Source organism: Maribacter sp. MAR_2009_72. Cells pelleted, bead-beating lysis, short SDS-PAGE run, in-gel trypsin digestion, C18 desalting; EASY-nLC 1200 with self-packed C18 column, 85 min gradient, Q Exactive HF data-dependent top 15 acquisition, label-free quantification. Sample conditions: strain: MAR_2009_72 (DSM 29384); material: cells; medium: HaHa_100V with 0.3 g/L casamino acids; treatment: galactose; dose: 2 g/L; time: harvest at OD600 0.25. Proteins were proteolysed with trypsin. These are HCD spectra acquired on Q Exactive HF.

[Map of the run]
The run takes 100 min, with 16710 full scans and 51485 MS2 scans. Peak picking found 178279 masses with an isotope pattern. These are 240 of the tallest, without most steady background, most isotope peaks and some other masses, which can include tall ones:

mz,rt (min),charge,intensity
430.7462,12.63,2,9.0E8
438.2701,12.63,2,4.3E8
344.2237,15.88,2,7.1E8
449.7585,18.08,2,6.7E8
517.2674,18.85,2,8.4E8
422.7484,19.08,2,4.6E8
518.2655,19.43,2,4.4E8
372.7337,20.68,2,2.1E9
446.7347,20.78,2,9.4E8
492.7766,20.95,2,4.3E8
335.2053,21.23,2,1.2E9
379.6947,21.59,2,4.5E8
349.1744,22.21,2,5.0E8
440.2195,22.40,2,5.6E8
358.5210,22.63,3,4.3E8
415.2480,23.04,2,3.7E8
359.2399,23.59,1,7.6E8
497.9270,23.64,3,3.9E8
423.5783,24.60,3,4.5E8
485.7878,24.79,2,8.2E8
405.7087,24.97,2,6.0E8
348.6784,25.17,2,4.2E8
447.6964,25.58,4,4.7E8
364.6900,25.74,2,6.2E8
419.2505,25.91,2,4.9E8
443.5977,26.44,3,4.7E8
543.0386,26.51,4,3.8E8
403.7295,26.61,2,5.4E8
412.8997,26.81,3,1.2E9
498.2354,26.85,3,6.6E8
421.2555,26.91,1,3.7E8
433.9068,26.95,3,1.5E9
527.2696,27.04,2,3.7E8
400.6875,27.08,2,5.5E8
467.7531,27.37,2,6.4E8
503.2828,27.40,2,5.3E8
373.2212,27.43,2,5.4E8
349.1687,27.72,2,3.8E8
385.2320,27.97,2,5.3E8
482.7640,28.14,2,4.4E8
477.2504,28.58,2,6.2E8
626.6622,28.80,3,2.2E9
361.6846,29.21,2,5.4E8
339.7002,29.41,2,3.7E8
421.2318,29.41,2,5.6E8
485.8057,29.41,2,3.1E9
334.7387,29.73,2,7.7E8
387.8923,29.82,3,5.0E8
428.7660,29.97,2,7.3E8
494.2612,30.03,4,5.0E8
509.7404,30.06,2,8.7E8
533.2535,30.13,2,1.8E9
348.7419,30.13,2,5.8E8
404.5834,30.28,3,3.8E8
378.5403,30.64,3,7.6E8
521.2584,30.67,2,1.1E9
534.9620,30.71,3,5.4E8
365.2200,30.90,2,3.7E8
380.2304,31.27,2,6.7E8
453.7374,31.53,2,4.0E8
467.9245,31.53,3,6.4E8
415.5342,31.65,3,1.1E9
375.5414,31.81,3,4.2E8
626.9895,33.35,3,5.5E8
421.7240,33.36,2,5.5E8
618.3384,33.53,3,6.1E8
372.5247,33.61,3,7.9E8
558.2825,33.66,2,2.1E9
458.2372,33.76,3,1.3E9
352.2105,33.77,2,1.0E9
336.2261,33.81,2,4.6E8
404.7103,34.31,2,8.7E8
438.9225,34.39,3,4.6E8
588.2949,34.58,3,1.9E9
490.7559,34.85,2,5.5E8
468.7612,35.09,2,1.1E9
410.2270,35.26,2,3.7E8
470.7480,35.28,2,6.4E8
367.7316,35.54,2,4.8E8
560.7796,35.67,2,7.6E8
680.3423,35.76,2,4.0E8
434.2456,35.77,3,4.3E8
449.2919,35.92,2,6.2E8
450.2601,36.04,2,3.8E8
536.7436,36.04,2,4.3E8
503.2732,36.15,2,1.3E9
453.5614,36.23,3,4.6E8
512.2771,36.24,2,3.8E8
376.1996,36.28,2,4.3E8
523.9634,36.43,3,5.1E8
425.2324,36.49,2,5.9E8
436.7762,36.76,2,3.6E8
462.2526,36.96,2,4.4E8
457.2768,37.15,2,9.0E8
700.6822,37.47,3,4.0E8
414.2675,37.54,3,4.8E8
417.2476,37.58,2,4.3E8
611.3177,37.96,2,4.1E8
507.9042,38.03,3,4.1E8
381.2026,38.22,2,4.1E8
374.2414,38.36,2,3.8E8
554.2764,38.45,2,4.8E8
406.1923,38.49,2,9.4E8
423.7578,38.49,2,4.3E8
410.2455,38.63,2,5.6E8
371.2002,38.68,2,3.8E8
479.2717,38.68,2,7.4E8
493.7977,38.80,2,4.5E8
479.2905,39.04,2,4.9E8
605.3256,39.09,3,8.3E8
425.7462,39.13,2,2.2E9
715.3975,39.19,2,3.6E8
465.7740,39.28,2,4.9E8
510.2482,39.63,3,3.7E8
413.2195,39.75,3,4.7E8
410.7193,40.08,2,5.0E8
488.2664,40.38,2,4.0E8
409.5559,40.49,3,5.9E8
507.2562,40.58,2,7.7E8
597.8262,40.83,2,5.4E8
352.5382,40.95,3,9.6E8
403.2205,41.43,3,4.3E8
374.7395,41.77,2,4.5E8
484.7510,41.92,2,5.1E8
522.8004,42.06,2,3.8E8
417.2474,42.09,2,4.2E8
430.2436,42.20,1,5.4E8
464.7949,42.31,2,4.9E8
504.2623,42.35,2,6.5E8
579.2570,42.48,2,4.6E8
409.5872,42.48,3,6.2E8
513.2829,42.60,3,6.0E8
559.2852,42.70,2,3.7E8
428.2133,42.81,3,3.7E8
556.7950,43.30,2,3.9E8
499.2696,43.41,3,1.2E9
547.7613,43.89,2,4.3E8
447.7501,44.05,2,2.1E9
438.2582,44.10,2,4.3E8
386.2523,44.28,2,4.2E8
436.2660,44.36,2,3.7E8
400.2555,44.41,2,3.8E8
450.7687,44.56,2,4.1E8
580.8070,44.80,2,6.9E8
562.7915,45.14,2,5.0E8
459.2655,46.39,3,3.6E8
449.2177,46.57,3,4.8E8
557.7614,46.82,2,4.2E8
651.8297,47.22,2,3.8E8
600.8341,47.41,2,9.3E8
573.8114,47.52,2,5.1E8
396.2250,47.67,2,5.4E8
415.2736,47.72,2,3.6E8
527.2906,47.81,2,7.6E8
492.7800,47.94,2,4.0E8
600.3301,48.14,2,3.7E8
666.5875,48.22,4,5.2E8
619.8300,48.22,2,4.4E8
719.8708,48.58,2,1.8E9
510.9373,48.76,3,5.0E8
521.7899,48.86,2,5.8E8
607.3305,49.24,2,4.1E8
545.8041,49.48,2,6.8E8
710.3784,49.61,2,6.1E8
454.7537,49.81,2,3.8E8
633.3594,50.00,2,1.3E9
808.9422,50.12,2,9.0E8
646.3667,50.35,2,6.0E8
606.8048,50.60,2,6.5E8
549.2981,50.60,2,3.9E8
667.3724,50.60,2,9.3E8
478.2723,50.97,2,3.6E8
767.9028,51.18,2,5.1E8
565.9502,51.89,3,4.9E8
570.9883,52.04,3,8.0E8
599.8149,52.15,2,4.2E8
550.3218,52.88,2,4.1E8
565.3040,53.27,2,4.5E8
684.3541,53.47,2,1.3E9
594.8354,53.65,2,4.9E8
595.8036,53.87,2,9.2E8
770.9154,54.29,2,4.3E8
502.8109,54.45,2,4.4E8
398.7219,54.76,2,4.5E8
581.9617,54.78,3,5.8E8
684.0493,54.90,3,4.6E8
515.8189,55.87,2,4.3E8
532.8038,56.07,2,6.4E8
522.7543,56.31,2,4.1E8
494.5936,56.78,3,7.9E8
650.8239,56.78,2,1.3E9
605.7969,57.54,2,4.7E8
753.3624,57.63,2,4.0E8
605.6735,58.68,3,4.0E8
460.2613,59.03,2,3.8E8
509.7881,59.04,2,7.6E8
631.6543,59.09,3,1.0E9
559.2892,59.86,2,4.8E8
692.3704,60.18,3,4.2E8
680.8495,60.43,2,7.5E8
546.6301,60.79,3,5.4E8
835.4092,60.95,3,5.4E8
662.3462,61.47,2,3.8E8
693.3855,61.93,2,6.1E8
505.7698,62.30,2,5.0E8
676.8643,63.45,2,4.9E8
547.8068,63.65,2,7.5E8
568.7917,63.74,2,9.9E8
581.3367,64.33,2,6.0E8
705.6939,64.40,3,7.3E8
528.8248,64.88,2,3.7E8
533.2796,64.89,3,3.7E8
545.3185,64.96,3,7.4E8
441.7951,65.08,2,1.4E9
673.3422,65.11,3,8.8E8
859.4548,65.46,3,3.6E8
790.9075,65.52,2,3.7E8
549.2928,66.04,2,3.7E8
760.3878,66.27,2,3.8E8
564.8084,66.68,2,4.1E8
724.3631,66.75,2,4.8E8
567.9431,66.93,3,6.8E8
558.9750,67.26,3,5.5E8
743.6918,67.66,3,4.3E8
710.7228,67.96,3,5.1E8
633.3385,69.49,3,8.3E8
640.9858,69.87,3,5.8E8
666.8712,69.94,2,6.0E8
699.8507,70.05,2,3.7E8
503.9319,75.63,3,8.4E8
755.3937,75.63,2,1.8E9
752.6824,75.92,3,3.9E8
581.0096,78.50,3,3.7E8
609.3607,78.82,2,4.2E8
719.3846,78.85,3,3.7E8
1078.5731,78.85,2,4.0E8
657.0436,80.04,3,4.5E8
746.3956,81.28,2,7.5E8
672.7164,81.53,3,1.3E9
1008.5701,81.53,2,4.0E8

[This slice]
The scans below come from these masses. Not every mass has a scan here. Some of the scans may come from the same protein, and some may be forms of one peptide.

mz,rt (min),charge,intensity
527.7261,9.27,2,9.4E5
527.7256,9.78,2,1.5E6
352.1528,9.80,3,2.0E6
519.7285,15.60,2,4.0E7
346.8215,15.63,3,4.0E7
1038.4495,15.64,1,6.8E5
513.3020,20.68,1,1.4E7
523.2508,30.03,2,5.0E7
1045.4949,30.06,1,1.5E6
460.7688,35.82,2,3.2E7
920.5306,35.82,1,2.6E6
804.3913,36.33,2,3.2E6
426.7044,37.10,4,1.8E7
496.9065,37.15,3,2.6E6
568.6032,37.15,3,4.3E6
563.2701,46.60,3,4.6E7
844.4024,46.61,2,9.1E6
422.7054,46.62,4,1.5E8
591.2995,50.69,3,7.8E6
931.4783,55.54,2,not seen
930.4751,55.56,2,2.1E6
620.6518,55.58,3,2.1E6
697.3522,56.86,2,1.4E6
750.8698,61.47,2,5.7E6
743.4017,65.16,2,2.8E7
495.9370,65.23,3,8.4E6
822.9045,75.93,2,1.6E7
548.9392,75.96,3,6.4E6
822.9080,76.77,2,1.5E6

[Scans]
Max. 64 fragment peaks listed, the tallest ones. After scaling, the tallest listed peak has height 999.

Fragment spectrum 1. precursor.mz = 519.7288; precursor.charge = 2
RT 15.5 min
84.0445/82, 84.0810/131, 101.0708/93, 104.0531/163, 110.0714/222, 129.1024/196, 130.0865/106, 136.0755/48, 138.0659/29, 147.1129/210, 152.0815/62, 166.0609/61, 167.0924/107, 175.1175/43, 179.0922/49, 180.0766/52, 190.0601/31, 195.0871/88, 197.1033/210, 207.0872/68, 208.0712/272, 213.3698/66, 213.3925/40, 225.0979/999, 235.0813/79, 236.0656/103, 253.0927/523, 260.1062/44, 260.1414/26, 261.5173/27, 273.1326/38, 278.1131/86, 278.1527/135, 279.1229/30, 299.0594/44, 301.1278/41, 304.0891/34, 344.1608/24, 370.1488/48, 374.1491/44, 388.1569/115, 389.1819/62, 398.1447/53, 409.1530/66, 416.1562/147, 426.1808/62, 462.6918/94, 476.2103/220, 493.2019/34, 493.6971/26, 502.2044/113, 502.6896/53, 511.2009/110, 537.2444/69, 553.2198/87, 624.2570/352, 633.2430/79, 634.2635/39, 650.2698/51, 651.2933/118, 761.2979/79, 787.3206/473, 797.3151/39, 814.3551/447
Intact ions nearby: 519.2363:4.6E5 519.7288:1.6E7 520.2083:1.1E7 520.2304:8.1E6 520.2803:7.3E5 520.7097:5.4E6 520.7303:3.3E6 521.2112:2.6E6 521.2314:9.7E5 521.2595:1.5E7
Candidate: SHYNMQMK (confidence 0.99)
Protein: Cytochrome c oxidase subunit 2 (SAMN05192545_2797, A0ABY0USD3, Maribacter dokdonensis)
Fragment matches:
84.0445 imm Q-NH3
84.0810 imm K-NH3
101.0708 imm Q
104.0531 imm M
110.0714 imm H
129.1024 y1-H2O
130.0865 y1-NH3
136.0755 imm Y
147.1129 y1
197.1033 a2
207.0872 b2-H2O
225.0979 b2
260.1062 int. MQ
260.1414 y2-H2O
273.1326 int. HY-CO
278.1131 int. YN
278.1527 y2
301.1278 int. HY
370.1488 b3-H2O
374.1491 int. NMQ
388.1569 b3
389.1819 y3-NH3
409.1530 int. YNM
476.2103 y7++
502.2044 b4
537.2444 y4
633.2430 b5
634.2635 y5-NH3
651.2933 y5
761.2979 b6
814.3551 y6

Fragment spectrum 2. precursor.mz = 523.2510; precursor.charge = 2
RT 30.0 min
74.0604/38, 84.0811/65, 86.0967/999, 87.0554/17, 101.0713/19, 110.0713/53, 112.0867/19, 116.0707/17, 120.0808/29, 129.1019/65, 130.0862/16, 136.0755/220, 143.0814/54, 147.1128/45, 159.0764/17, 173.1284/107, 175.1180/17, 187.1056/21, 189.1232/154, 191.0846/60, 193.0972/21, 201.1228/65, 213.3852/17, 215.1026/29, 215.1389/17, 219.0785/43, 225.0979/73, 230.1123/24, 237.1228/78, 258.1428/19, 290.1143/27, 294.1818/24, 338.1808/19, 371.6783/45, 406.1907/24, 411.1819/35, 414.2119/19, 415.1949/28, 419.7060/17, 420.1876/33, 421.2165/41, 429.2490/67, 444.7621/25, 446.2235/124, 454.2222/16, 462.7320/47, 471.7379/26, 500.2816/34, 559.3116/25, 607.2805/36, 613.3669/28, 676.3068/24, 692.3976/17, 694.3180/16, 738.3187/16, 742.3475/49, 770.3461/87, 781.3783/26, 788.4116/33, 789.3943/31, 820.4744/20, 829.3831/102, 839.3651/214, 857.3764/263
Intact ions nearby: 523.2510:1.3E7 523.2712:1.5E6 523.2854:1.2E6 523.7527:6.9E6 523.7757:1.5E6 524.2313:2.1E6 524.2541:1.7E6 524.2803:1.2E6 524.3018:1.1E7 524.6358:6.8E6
Candidate: TYREGYSLG (confidence 0.99)
Fragment matches:
74.0604 a1
86.0967 imm L/I
112.0867 imm R-NH3
136.0755 imm Y
173.1284 int. SL-CO
189.1232 y2
201.1228 int. SL
237.1228 a2
258.1428 y3-H2O
420.1876 b7-H2O++
421.2165 b3
607.2805 b5
742.3475 a6
770.3461 b6
781.3783 y7
829.3831 a7
839.3651 b7-H2O
857.3764 b7

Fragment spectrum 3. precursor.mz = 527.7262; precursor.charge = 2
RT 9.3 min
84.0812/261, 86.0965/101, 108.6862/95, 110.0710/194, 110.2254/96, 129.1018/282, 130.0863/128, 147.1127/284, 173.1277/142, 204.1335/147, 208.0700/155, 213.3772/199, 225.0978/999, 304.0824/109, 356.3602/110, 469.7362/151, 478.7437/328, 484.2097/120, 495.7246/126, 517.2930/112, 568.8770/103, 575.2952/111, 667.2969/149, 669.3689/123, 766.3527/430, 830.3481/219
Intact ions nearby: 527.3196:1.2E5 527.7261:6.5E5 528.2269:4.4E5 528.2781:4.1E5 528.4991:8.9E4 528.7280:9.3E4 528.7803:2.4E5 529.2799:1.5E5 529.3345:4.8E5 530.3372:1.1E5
Compared with scan 1, this peptide measures about 15.99 Da heavier. Recurring here: scan 1's b2 and y1. Shifted by that mass, divided by the ion's charge: scan 1's y6 to 830.3481, y7++ to 484.2097.
Candidate: SHYNM[Oxidation]QMK (confidence 0.60) / SHYNMQM[Oxidation]K (confidence 0.40)
Protein: Cytochrome c oxidase subunit 2 (SAMN05192545_2797, A0ABY0USD3, Maribacter dokdonensis)
Fragment matches (first sequence):
84.0812 imm K-NH3
110.0710 imm H
129.1018 y1-H2O
130.0863 y1-NH3
147.1127 y1
225.0978 b2
484.2097 y7++
495.7246 parent-CH4SO++
766.3527 y6-CH4SO
830.3481 y6

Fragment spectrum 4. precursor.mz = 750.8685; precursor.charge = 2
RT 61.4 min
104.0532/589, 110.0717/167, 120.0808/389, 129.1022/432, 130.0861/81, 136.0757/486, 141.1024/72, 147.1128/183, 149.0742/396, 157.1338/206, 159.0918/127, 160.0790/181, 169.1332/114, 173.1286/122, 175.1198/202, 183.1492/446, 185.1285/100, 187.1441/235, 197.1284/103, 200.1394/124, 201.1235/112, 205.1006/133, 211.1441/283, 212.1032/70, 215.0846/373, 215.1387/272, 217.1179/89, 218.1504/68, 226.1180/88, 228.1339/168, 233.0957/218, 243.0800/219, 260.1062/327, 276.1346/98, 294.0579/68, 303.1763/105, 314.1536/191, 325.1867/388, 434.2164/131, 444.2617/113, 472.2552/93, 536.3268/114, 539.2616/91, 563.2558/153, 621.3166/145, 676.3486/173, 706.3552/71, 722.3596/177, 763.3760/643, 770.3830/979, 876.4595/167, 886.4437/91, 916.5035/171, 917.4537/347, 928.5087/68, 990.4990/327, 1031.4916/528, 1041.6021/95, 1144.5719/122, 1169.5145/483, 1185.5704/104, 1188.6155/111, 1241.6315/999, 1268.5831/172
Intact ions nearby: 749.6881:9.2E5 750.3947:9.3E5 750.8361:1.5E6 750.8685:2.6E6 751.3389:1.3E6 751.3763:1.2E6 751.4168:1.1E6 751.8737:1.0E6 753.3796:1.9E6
Candidate: MQPLNFPSYTFR (confidence 0.98)
Protein: Type I restriction enzyme R protein N terminus (HSDR_N) (SAMN05192540_2768, A0A1H4R5Q2, Maribacter dokdonensis)
Fragment matches:
104.0532 imm M
120.0808 imm F
136.0757 imm Y
175.1198 y1
243.0800 b2-NH3
260.1062 b2
325.1867 int. PLN
472.2552 int. PLNF
621.3166 y10++
676.3486 y11-H2O++
770.3830 y6
917.4537 y7
1031.4916 y8
1144.5719 y9
1241.6315 y10

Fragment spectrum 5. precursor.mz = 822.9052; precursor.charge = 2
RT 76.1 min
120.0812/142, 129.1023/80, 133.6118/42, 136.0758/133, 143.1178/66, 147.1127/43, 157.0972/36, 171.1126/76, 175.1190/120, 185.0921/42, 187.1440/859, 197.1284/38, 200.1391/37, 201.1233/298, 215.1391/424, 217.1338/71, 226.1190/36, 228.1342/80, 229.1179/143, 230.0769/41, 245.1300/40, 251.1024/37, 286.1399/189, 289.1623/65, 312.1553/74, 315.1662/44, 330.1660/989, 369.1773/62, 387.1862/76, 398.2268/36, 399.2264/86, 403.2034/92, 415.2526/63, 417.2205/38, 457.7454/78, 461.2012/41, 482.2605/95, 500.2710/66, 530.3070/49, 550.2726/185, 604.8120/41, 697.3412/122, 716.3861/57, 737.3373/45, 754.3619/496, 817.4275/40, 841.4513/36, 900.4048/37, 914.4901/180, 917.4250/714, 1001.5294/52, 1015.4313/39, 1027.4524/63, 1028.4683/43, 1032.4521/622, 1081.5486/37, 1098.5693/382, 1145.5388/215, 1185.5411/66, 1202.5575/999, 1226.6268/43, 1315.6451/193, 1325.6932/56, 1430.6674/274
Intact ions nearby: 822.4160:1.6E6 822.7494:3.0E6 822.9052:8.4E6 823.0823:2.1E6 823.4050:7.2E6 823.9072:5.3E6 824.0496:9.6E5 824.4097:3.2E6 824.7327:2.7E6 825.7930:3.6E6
Candidate: TLDIGLDYGFFNNR (confidence 0.99)
Fragment matches:
120.0812 imm F
136.0758 imm Y
143.1178 int. IG-CO
171.1126 int. IG
175.1190 y1
187.1440 a2
197.1284 b2-H2O
201.1233 int. LD-CO
215.1391 b2
229.1179 int. LD
286.1399 int. DIG
289.1623 y2
312.1553 b3-H2O
330.1660 b3
399.2264 int. LDIG
403.2034 y3
482.2605 b5-H2O
500.2710 b5
550.2726 y4
697.3412 y5
737.3373 y6-NH3
754.3619 y6
900.4048 y7-NH3
917.4250 y7
1015.4313 y8-NH3
1032.4521 y8
1145.5388 y9
1185.5411 y10-NH3
1202.5575 y10
1315.6451 y11
1430.6674 y12

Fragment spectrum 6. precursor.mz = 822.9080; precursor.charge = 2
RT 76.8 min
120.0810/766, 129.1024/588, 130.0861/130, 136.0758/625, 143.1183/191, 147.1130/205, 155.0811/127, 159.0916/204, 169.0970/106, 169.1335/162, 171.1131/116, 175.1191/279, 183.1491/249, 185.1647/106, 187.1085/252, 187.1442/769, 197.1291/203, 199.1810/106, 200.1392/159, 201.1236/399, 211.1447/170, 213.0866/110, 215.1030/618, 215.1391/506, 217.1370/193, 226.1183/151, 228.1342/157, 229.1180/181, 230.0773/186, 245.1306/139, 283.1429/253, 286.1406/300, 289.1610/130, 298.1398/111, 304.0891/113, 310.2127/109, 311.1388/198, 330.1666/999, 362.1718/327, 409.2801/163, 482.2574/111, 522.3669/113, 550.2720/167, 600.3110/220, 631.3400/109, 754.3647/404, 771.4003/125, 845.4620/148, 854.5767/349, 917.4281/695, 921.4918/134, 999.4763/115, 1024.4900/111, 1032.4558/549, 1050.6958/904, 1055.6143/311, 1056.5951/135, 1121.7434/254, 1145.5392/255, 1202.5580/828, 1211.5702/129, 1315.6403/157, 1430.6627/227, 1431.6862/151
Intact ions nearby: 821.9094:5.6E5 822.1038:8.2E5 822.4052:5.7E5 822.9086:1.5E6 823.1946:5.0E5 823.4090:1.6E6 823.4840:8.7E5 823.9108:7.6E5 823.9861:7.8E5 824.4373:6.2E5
The same precursor as scan 5. Recurring here: scan 5's y4, y6, y7, y8, y9, y10, y11 and y12.
Candidate: TLDIGLDYGFFNNR (confidence 0.99)
Fragment matches:
120.0810 imm F
136.0758 imm Y
143.1183 int. IG-CO
171.1131 int. IG
175.1191 y1
187.1442 a2
197.1291 b2-H2O
201.1236 int. LD-CO
215.1391 b2
229.1180 int. LD
286.1406 int. DIG
289.1610 y2
330.1666 b3
482.2574 b5-H2O
550.2720 y4
754.3647 y6
917.4281 y7
1032.4558 y8
1145.5392 y9
1202.5580 y10
1315.6403 y11
1430.6627 y12

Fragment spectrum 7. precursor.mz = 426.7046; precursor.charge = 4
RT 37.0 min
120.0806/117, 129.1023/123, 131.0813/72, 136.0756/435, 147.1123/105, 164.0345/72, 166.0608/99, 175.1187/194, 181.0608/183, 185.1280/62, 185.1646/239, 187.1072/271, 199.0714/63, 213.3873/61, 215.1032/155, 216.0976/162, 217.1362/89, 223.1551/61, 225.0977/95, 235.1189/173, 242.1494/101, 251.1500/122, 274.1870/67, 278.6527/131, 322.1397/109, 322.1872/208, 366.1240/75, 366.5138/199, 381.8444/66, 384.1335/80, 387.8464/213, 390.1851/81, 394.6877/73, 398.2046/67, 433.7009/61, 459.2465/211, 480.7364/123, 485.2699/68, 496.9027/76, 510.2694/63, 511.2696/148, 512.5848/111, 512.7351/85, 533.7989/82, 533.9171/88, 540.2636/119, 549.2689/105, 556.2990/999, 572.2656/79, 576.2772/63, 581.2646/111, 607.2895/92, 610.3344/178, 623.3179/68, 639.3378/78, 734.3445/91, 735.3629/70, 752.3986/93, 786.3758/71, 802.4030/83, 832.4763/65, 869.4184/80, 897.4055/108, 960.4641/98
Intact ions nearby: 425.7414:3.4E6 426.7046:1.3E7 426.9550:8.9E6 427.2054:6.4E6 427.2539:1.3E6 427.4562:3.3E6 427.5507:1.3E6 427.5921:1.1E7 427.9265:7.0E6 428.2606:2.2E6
Candidate: SQDVLHSAYM[Oxidation]PHFR (confidence 0.99)
Protein: Cytochrome c oxidase subunit 2 (SAMN05192545_2797, A0ABY0USD3, Maribacter dokdonensis)
Fragment matches:
120.0806 imm F
136.0756 imm Y
175.1187 y1
187.1072 int. DV-CO
199.0714 b2-NH3
215.1032 int. DV
216.0976 b2
223.1551 int. LH-CO
225.0977 int. HS
235.1189 y5+++
251.1500 int. LH
278.6527 y4++
322.1397 int. SAY
322.1872 y2
387.8464 y9+++
433.7009 y6++
459.2465 y3
480.7364 y8-CH4SO++
496.9027 y12+++
512.7351 y8++
549.2689 y9-CH4SO++
556.2990 y4
572.2656 y9-H2O++
581.2646 y9++
639.3378 y5-CH4SO
802.4030 y6-CH4SO
960.4641 y8-CH4SO

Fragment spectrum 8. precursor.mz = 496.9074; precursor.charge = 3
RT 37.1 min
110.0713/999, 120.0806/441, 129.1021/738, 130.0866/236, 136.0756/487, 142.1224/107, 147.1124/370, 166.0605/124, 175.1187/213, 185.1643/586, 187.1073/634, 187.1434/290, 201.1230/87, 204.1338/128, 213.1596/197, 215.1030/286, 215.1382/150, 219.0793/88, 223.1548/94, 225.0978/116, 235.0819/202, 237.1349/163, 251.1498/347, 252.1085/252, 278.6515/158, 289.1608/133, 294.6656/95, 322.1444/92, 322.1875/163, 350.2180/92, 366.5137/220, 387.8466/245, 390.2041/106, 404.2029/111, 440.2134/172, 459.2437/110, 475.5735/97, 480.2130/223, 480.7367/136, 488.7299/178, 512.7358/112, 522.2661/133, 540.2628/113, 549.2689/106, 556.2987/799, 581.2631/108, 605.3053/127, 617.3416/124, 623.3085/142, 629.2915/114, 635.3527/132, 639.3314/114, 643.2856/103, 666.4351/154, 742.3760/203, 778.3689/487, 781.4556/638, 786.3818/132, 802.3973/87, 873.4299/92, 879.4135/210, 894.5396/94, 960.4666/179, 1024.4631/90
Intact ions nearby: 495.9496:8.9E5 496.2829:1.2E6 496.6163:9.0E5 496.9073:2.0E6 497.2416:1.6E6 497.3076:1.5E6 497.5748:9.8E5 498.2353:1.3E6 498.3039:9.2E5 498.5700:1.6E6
Relative to scan 7, this peptide measures about 215.09 Da lighter. The peaks in common include that scan's y1, y2, y3, y4, y4++, y8++, y9++ and y9+++.
Candidate: DVLHSAYM[Oxidation]PHFR (confidence 0.99)
Protein: Cytochrome c oxidase subunit 2 (SAMN05192545_2797, A0ABY0USD3, Maribacter dokdonensis)
Fragment matches:
110.0713 imm H
120.0806 imm F
136.0756 imm Y
175.1187 y1
187.1073 a2
215.1030 b2
278.6515 y4++
322.1875 y2
350.2180 int. VLH
387.8466 y9+++
459.2437 y3
475.5735 parent-CH4SO+++
480.7367 y8-CH4SO++
512.7358 y8++
549.2689 y9-CH4SO++
556.2987 y4
581.2631 y9++
605.3053 b6-H2O
623.3085 b6
629.2915 y10-NH3++
639.3314 y5-CH4SO
786.3818 b7
802.3973 y6-CH4SO
873.4299 y7-CH4SO
960.4666 y8-CH4SO
1024.4631 y8

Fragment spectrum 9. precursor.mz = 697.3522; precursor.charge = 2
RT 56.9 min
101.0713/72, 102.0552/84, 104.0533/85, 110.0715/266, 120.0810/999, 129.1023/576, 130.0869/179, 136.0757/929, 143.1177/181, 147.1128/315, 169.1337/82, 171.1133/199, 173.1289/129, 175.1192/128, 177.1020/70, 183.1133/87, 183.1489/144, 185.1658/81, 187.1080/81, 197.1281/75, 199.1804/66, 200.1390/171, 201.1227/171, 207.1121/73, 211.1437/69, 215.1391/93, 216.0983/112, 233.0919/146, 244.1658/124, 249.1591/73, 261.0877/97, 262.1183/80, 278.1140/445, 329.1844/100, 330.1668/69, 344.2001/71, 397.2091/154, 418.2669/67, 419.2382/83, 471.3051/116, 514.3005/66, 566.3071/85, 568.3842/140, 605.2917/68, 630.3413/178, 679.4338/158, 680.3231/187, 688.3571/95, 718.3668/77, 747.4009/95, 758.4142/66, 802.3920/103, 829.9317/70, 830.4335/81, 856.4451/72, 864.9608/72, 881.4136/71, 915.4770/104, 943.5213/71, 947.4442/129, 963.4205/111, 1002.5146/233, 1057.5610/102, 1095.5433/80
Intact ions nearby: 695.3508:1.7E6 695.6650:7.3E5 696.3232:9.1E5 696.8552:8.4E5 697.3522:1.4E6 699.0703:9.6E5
Candidate: YNISIEYISYK as its M+1 isotope (confidence 0.90)
Protein: Outer membrane receptor proteins, mostly Fe transport (SAMN05192545_1879, A0ABY0UHM4, Maribacter dokdonensis)
Fragment matches:
102.0552 imm E
129.1023 y1-H2O
130.0869 y1-NH3
136.0757 imm Y
147.1128 y1
261.0877 b2-NH3
278.1140 b2
330.1668 int. SIE
397.2091 y3
802.3920 y6
915.4770 y7
1002.5146 y8

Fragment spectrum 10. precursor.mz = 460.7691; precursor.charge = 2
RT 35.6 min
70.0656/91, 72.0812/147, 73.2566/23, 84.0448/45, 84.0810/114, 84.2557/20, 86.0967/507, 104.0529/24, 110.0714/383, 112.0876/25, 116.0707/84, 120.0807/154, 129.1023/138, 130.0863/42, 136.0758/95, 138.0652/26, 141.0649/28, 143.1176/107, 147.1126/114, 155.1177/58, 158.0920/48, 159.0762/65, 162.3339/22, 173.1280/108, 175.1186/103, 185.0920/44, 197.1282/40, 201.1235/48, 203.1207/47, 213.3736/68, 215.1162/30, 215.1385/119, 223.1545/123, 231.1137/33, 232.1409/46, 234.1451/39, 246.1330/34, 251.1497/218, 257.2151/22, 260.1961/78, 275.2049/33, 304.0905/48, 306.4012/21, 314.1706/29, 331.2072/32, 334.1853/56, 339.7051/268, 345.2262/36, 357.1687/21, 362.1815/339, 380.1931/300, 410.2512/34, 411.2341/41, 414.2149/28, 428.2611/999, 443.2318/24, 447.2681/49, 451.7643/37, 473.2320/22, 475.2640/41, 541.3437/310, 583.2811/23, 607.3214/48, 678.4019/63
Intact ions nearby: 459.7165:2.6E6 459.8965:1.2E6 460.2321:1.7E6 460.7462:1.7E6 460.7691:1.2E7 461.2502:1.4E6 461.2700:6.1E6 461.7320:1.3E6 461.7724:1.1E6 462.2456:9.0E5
Candidate: ELHLPVGR (confidence 0.99)
Protein: Cytochrome c oxidase subunit 2 (SAMN05192545_2797, A0ABY0USD3, Maribacter dokdonensis)
Fragment matches:
70.0656 imm P
72.0812 imm V
84.0448 imm E-H2O
86.0967 imm L/I
110.0714 imm H
112.0876 imm R-NH3
158.0920 y1-NH3
175.1186 y1
197.1282 int. PV
215.1162 y2-NH3
215.1385 a2
223.1545 int. LH-CO
232.1409 y2
251.1497 int. LH
331.2072 y3
339.7051 y6++
362.1815 b3-H2O
380.1931 b3
410.2512 y4-H2O
411.2341 y4-NH3
428.2611 y4
447.2681 int. HLPV
451.7643 parent-H2O++
475.2640 b4-H2O
541.3437 y5
678.4019 y6

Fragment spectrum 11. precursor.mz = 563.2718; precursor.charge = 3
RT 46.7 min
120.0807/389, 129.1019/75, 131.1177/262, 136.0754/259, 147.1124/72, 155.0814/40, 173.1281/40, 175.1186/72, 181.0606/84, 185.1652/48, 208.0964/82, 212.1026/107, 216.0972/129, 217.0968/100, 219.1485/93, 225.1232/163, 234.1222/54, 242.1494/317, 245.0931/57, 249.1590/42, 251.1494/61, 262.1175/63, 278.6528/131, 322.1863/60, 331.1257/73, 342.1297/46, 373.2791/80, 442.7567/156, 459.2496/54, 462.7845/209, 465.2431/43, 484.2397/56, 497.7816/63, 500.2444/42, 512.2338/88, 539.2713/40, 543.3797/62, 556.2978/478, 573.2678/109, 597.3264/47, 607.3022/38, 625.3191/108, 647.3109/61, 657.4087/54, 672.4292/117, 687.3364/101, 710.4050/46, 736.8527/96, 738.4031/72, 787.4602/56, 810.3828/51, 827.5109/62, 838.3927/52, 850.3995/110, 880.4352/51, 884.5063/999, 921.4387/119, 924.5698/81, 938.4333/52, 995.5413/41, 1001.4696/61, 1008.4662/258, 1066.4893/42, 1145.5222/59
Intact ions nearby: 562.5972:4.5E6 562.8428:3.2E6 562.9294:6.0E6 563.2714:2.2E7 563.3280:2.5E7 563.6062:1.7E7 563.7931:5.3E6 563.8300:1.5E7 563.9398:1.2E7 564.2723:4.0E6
Against scan 7, this peptide measures about 16.00 Da lighter. The peaks in common include scan 7's b2, y1, y2, y3, y4 and y4++. Moved by the same mass, divided by the ion's charge: scan 7's y9++ to 573.2678.
Candidate: SQDVLHSAYMPHFR (confidence 0.99)
Protein: Cytochrome c oxidase subunit 2 (SAMN05192545_2797, A0ABY0USD3, Maribacter dokdonensis)
Fragment matches:
120.0807 imm F
136.0754 imm Y
175.1186 y1
216.0972 b2
278.6528 y4++
322.1863 y2
331.1257 b3
459.2496 y3
465.2431 int. DVLH
539.2713 y4-NH3
556.2978 y4
573.2678 y9++
687.3364 y5
736.8527 y12++
850.3995 y6
921.4387 y7
1001.4696 b9
1008.4662 y8
1145.5222 y9

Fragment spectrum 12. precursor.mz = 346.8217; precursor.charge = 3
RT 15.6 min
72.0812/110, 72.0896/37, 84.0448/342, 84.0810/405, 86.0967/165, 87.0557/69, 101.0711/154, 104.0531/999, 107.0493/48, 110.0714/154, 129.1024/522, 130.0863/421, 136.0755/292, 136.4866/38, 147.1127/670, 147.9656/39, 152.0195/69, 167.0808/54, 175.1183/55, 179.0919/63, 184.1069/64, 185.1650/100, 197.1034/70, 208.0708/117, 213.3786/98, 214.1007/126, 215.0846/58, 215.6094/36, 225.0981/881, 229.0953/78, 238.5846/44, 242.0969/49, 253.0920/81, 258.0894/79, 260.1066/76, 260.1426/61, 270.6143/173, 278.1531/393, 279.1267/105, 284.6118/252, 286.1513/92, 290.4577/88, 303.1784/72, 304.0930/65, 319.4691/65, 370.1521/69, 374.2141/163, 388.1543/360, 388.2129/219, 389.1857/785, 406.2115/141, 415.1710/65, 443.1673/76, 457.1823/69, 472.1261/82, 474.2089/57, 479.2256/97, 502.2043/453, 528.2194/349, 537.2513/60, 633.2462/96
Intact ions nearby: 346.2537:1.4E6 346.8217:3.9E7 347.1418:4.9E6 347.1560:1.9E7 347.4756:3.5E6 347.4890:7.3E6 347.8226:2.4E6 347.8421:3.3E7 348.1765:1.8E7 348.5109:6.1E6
Same neutral mass as scan 1, at another charge and at about the same time. The peaks in common include scan 1's b2, b4, b5, y1, y2 and y4.
Candidate: SHYNMQMK (confidence 0.99)
Protein: Cytochrome c oxidase subunit 2 (SAMN05192545_2797, A0ABY0USD3, Maribacter dokdonensis)
Fragment matches:
84.0448 imm Q-NH3
84.0810 imm K-NH3
87.0557 imm N
101.0711 imm Q
104.0531 imm M
110.0714 imm H
129.1024 y1-H2O
130.0863 y1-NH3
136.0755 imm Y
147.1127 y1
197.1034 a2
225.0981 b2
260.1066 int. MQ
260.1426 y2-H2O
278.1531 y2
370.1521 b3-H2O
389.1857 y3-NH3
406.2115 y3
415.1710 int. HYN
474.2089 a4
502.2043 b4
537.2513 y4
633.2462 b5

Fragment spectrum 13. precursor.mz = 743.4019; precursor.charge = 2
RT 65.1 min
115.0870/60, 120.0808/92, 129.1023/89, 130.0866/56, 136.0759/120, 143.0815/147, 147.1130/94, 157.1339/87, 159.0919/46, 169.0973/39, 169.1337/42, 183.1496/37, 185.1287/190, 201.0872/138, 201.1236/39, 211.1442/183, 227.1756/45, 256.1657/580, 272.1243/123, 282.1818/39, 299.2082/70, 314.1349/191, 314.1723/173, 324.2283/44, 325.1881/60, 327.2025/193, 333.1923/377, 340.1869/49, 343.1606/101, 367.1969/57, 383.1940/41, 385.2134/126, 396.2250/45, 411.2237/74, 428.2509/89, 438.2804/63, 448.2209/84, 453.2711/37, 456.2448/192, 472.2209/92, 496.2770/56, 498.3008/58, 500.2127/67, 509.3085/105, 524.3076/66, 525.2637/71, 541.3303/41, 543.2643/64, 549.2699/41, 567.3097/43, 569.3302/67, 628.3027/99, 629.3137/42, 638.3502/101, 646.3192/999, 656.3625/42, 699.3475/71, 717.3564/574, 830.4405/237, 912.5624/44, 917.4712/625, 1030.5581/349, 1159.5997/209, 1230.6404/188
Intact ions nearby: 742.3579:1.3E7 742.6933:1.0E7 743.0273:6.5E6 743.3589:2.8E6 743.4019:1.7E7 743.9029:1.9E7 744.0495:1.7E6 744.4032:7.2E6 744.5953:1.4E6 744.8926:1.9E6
Candidate: AALAELSLAPTDWK (confidence 0.99)
Fragment matches:
115.0870 a2
129.1023 y1-H2O
130.0866 y1-NH3
143.0815 b2
147.1130 y1
157.1339 int. AL-CO
159.0919 imm W
169.0973 int. AP
185.1287 int. AL
201.0872 int. AE
201.1236 int. LS
256.1657 b3
282.1818 int. LAP
299.2082 a4
314.1349 int. PTD
314.1723 int. LAE
327.2025 b4
333.1923 y2
428.2509 a5
448.2209 y3
456.2448 b5
500.2127 int. PTDW
549.2699 y4
569.3302 b6
638.3502 b7-H2O
646.3192 y5
656.3625 b7
699.3475 y6-H2O
717.3564 y6
830.4405 y7
917.4712 y8
1030.5581 y9
1159.5997 y10
1230.6404 y11

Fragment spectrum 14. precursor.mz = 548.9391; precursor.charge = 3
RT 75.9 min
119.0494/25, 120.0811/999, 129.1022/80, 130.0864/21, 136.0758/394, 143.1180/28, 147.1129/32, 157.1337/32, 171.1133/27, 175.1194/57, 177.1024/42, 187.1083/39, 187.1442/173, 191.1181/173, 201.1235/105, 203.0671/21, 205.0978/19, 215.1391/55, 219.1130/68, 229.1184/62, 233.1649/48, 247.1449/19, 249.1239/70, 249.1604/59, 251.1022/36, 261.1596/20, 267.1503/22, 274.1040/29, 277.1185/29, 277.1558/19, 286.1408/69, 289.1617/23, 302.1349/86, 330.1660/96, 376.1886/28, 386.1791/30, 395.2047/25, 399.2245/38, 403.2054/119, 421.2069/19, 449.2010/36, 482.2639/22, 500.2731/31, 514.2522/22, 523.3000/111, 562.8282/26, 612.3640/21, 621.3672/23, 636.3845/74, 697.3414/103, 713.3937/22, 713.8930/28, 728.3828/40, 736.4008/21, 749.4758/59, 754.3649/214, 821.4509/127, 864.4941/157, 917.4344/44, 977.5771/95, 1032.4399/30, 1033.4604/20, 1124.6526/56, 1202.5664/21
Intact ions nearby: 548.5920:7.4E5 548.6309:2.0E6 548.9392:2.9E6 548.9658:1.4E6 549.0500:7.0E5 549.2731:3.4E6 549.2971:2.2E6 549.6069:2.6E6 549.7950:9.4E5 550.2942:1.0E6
Same neutral mass as scan 5, at another charge and at about the same time. Shared peaks include scan 5's b5, y1, y2, y3, y5, y6, y7 and y10.
Candidate: TLDIGLDYGFFNNR (confidence 0.99)
Fragment matches:
120.0811 imm F
136.0758 imm Y
143.1180 int. IG-CO
171.1133 int. IG
175.1194 y1
177.1024 int. GF-CO
187.1442 a2
201.1235 int. LD-CO
205.0978 int. GF
215.1391 b2
229.1184 int. LD
286.1408 int. DIG
289.1617 y2
330.1660 b3
386.1791 y3-NH3
399.2245 int. LDIG
403.2054 y3
449.2010 int. GLDY
482.2639 b5-H2O
500.2731 b5
697.3414 y5
728.3828 b7
754.3649 y6
917.4344 y7
1202.5664 y10
Apparently also in the isolation window: FASDVFIDLLGYRK (3+), giving y1 147.1129, b2 219.1130, y4 523.3000, y5 636.3845, y7 864.4941, y8 977.5771, y9 1124.6526

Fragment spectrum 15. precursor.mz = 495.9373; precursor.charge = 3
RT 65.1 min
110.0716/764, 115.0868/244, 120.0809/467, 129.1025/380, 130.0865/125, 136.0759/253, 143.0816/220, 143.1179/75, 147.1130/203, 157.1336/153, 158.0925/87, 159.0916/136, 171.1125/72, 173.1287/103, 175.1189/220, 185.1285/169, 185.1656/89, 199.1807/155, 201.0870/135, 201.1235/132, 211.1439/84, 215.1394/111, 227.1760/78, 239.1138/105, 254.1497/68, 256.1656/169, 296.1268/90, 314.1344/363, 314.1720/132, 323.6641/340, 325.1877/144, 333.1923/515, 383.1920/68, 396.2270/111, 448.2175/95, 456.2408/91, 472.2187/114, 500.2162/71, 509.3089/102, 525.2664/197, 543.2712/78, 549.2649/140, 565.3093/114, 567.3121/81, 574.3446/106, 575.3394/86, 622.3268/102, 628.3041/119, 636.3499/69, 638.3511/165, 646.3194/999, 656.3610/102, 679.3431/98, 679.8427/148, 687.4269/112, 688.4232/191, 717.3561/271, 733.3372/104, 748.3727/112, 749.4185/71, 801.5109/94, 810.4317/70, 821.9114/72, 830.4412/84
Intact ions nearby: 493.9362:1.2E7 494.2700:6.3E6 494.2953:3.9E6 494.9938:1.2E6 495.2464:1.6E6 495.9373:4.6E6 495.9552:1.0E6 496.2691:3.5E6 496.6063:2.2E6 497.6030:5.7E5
Same neutral mass as scan 13, at another charge and at about the same time. Recurring here: scan 13's b7, y1, y2, y3, y4, y5, y6 and y7.
Candidate: AALAELSLAPTDWK (confidence 0.98)
Fragment matches:
115.0868 a2
129.1025 y1-H2O
130.0865 y1-NH3
143.0816 b2
147.1130 y1
159.0916 imm W
256.1656 b3
296.1268 int. PTD-H2O
314.1344 int. PTD
314.1720 int. LAE
323.6641 y5++
333.1923 y2
448.2175 y3
456.2408 b5
500.2162 int. PTDW
549.2649 y4
628.3041 y5-H2O
638.3511 b7-H2O
646.3194 y5
656.3610 b7
717.3561 y6
830.4412 y7

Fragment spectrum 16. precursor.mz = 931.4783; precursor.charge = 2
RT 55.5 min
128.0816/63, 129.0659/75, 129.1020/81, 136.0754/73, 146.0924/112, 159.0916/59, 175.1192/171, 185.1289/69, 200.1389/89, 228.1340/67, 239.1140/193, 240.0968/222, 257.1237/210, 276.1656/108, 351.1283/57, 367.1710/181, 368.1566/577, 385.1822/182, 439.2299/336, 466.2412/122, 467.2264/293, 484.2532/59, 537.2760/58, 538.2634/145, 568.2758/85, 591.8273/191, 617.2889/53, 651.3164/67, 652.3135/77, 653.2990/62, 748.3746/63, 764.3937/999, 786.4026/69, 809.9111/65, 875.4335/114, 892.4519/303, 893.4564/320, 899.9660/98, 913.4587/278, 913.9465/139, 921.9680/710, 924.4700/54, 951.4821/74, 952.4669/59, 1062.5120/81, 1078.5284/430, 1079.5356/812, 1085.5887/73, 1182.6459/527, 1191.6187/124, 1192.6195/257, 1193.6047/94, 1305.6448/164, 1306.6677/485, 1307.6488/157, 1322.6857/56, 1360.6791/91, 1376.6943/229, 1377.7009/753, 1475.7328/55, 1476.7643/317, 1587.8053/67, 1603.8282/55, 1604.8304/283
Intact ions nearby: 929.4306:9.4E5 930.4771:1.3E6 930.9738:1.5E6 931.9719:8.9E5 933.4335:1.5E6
Candidate: QQQVANLWQPVEYTR as its M+2 isotope (confidence 0.99)
Fragment matches:
136.0754 imm Y
159.0916 imm W
175.1192 y1
200.1389 int. QV-CO
228.1340 int. QV
239.1140 b2-H2O
240.0968 b2-NH3
257.1237 b2
276.1656 y2
367.1710 b3-H2O
368.1566 b3-NH3
385.1822 b3
439.2299 y3
466.2412 b4-H2O
467.2264 b4-NH3
484.2532 b4
537.2760 b5-H2O
538.2634 b5-NH3
568.2758 y4
651.3164 b6-H2O
652.3135 b6-NH3
764.3937 y6
875.4335 y7-NH3
892.4519 y7
893.4564 y7 M+1
921.9680 parent-NH3++
1078.5284 y8
1079.5356 b9-NH3
1191.6187 y9
1192.6195 y9 M+1
1193.6047 b10
1305.6448 y10
1376.6943 y11
1377.7009 y11 M+1
1603.8282 y13
1604.8304 y13 M+1

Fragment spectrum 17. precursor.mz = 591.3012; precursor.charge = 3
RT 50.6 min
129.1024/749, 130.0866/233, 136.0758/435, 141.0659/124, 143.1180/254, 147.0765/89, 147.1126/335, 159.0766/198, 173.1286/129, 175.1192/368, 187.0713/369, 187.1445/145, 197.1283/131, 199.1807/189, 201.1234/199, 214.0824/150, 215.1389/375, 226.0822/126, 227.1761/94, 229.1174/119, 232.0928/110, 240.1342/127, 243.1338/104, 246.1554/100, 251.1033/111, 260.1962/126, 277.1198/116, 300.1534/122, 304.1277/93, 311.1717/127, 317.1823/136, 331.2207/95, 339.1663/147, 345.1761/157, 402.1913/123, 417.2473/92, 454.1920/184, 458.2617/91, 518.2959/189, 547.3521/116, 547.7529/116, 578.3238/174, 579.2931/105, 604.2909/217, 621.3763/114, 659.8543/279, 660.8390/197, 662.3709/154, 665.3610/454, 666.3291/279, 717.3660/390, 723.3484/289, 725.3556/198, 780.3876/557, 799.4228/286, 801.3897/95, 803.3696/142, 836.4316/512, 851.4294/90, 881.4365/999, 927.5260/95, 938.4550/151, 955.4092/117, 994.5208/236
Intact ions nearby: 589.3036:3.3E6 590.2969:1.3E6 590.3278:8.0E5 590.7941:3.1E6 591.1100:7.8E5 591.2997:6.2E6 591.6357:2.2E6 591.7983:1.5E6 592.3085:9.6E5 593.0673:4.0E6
Candidate: no confident match
Some peaks fit a peptide that may have been co-isolated: GEITDFTIER (2+), giving y1 175.1192, b2 187.0713, b3 300.1534, y3 417.2473, y4 518.2959, y5 665.3610, y6 780.3876, y7 881.4365, y8 994.5208

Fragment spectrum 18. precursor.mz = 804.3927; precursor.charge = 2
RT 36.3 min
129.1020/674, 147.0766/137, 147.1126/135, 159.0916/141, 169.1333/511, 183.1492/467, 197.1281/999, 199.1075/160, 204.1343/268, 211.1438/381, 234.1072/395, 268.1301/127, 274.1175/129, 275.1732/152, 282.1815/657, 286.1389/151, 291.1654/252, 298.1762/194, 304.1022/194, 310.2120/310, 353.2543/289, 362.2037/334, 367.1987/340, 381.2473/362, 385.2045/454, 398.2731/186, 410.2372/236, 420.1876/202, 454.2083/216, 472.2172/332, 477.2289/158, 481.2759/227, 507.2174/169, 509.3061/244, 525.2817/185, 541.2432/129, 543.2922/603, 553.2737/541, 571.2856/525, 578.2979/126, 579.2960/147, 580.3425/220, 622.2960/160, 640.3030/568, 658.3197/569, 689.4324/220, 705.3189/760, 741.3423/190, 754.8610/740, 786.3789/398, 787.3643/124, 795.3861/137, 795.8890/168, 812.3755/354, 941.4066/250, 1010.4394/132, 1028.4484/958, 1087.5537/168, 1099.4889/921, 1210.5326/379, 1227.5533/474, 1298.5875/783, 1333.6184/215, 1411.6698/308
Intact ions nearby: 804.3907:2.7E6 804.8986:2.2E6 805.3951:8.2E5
Candidate: VPLAQASEATYDASGK (confidence 0.90)
Fragment matches:
129.1020 y1-H2O
147.1126 y1
169.1333 a2
183.1492 int. PL-CO
197.1281 b2
204.1343 y2
211.1438 int. PL
282.1815 int. PLA
291.1654 y3
310.2120 b3
353.2543 a4
362.2037 y4
381.2473 b4
410.2372 int. PLAQ
477.2289 y5
481.2759 int. PLAQA
509.3061 b5
541.2432 y11-H2O++
580.3425 b6
640.3030 y6
741.3423 y7
754.8610 y15++
795.3861 parent-H2O++
795.8890 parent-NH3++
812.3755 y8
941.4066 y9
1010.4394 y10-H2O
1028.4484 y10
1099.4889 y11
1210.5326 y12-NH3
1227.5533 y12
1298.5875 y13
1411.6698 y14

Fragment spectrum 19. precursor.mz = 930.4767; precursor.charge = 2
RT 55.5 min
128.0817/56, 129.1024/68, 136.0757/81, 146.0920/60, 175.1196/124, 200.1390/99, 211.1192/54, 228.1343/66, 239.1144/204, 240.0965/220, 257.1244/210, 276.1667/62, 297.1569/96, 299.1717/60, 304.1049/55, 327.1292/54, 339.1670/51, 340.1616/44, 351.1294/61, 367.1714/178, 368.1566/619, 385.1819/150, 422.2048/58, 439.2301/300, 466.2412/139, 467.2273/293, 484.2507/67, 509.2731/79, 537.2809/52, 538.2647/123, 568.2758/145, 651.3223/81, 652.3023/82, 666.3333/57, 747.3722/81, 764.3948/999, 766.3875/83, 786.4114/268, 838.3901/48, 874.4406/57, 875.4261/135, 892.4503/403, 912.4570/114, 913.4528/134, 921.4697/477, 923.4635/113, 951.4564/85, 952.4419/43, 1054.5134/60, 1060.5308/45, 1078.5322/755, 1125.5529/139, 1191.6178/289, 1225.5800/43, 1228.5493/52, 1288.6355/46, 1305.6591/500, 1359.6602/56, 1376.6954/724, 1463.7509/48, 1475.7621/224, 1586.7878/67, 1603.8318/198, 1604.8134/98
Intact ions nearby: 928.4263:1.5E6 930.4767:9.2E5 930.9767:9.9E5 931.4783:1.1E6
Candidate: QQQVANLWQPVEYTR (confidence 0.99)
Fragment matches:
136.0757 imm Y
175.1196 y1
200.1390 int. QV-CO
228.1343 int. QV
239.1144 b2-H2O
240.0965 b2-NH3
257.1244 b2
276.1667 y2
299.1717 int. QVA
367.1714 b3-H2O
368.1566 b3-NH3
385.1819 b3
422.2048 y3-NH3
439.2301 y3
466.2412 b4-H2O
467.2273 b4-NH3
484.2507 b4
537.2809 b5-H2O
538.2647 b5-NH3
568.2758 y4
651.3223 b6-H2O
652.3023 b6-NH3
747.3722 y6-NH3
764.3948 y6
874.4406 y7-H2O
875.4261 y7-NH3
892.4503 y7
921.4697 parent-H2O++
1060.5308 y8-H2O
1078.5322 y8
1191.6178 y9
1288.6355 y10-NH3
1305.6591 y10
1359.6602 y11-NH3
1376.6954 y11
1475.7621 y12
1586.7878 y13-NH3
1603.8318 y13

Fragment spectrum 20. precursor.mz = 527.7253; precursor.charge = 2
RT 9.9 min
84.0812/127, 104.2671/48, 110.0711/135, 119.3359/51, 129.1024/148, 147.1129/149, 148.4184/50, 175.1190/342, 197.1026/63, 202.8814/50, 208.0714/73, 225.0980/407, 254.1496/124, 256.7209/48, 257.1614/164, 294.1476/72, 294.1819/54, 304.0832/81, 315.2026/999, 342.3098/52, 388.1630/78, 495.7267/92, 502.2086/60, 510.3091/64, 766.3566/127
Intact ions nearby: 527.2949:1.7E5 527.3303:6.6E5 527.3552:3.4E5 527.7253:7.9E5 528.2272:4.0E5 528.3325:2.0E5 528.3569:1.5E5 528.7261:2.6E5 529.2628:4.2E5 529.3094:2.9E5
Against scan 12, this peptide measures about 15.99 Da heavier. Shared peaks include scan 12's b2, b4 and y1. Shifted by that mass: that scan's y2 to 294.1476.
Candidate: SHYNMQM[Oxidation]K (confidence 0.90) / SHYNM[Oxidation]QMK (confidence 0.05)
Protein: Cytochrome c oxidase subunit 2 (SAMN05192545_2797, A0ABY0USD3, Maribacter dokdonensis)
Fragment matches (first sequence):
84.0812 imm K-NH3
110.0711 imm H
129.1024 y1-H2O
147.1129 y1
197.1026 a2
225.0980 b2
294.1476 y2
388.1630 b3
495.7267 parent-CH4SO++
502.2086 b4
766.3566 y6-CH4SO

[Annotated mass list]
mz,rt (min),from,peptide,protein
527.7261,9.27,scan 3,SHYNM[Oxidation]QMK (site uncertain),Cytochrome c oxidase subunit 2 (A0ABY0USD3)
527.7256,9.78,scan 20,SHYNMQM[Oxidation]K (site uncertain),Cytochrome c oxidase subunit 2 (A0ABY0USD3)
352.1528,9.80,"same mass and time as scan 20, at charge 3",SHYNMQM[Oxidation]K (site uncertain),Cytochrome c oxidase subunit 2 (A0ABY0USD3)
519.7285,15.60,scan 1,SHYNMQMK,Cytochrome c oxidase subunit 2 (A0ABY0USD3)
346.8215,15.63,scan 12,SHYNMQMK,Cytochrome c oxidase subunit 2 (A0ABY0USD3)
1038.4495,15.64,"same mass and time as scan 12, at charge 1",SHYNMQMK,Cytochrome c oxidase subunit 2 (A0ABY0USD3)
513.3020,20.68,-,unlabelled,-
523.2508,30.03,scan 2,TYREGYSLG,-
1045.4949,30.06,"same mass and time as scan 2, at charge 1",TYREGYSLG,-
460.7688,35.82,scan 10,ELHLPVGR,Cytochrome c oxidase subunit 2 (A0ABY0USD3)
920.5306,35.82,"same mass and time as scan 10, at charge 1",ELHLPVGR,Cytochrome c oxidase subunit 2 (A0ABY0USD3)
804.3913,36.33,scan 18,VPLAQASEATYDASGK,-
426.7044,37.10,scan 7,SQDVLHSAYM[Oxidation]PHFR,Cytochrome c oxidase subunit 2 (A0ABY0USD3)
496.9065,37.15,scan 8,DVLHSAYM[Oxidation]PHFR,Cytochrome c oxidase subunit 2 (A0ABY0USD3)
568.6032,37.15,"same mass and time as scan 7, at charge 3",SQDVLHSAYM[Oxidation]PHFR,Cytochrome c oxidase subunit 2 (A0ABY0USD3)
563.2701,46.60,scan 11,SQDVLHSAYMPHFR,Cytochrome c oxidase subunit 2 (A0ABY0USD3)
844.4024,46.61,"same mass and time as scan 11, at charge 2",SQDVLHSAYMPHFR,Cytochrome c oxidase subunit 2 (A0ABY0USD3)
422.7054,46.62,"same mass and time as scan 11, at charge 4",SQDVLHSAYMPHFR,Cytochrome c oxidase subunit 2 (A0ABY0USD3)
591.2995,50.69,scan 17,unlabelled,-
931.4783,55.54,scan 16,QQQVANLWQPVEYTR as its M+2 isotope,-
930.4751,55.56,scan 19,QQQVANLWQPVEYTR,-
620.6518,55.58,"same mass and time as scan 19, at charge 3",QQQVANLWQPVEYTR,-
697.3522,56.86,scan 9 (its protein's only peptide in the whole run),YNISIEYISYK as its M+1 isotope,"Outer membrane receptor proteins, mostly Fe transport (A0ABY0UHM4) (rests on one peptide)"
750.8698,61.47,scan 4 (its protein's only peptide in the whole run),MQPLNFPSYTFR,Type I restriction enzyme R protein N terminus (HSDR_N) (A0A1H4R5Q2) (rests on one peptide)
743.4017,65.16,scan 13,AALAELSLAPTDWK,-
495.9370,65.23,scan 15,AALAELSLAPTDWK,-
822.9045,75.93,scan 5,TLDIGLDYGFFNNR,-
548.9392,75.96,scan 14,TLDIGLDYGFFNNR,-
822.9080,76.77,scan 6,TLDIGLDYGFFNNR,-

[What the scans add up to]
- Scans 1, 3, 7, 8, 10, 11, 12 and 20: 4 peptides of Cytochrome c oxidase subunit 2 (SAMN05192545_2797, A0ABY0USD3, Maribacter dokdonensis). These scans cover residues 220-227, 235-248 and 318-325 of its 367 residues.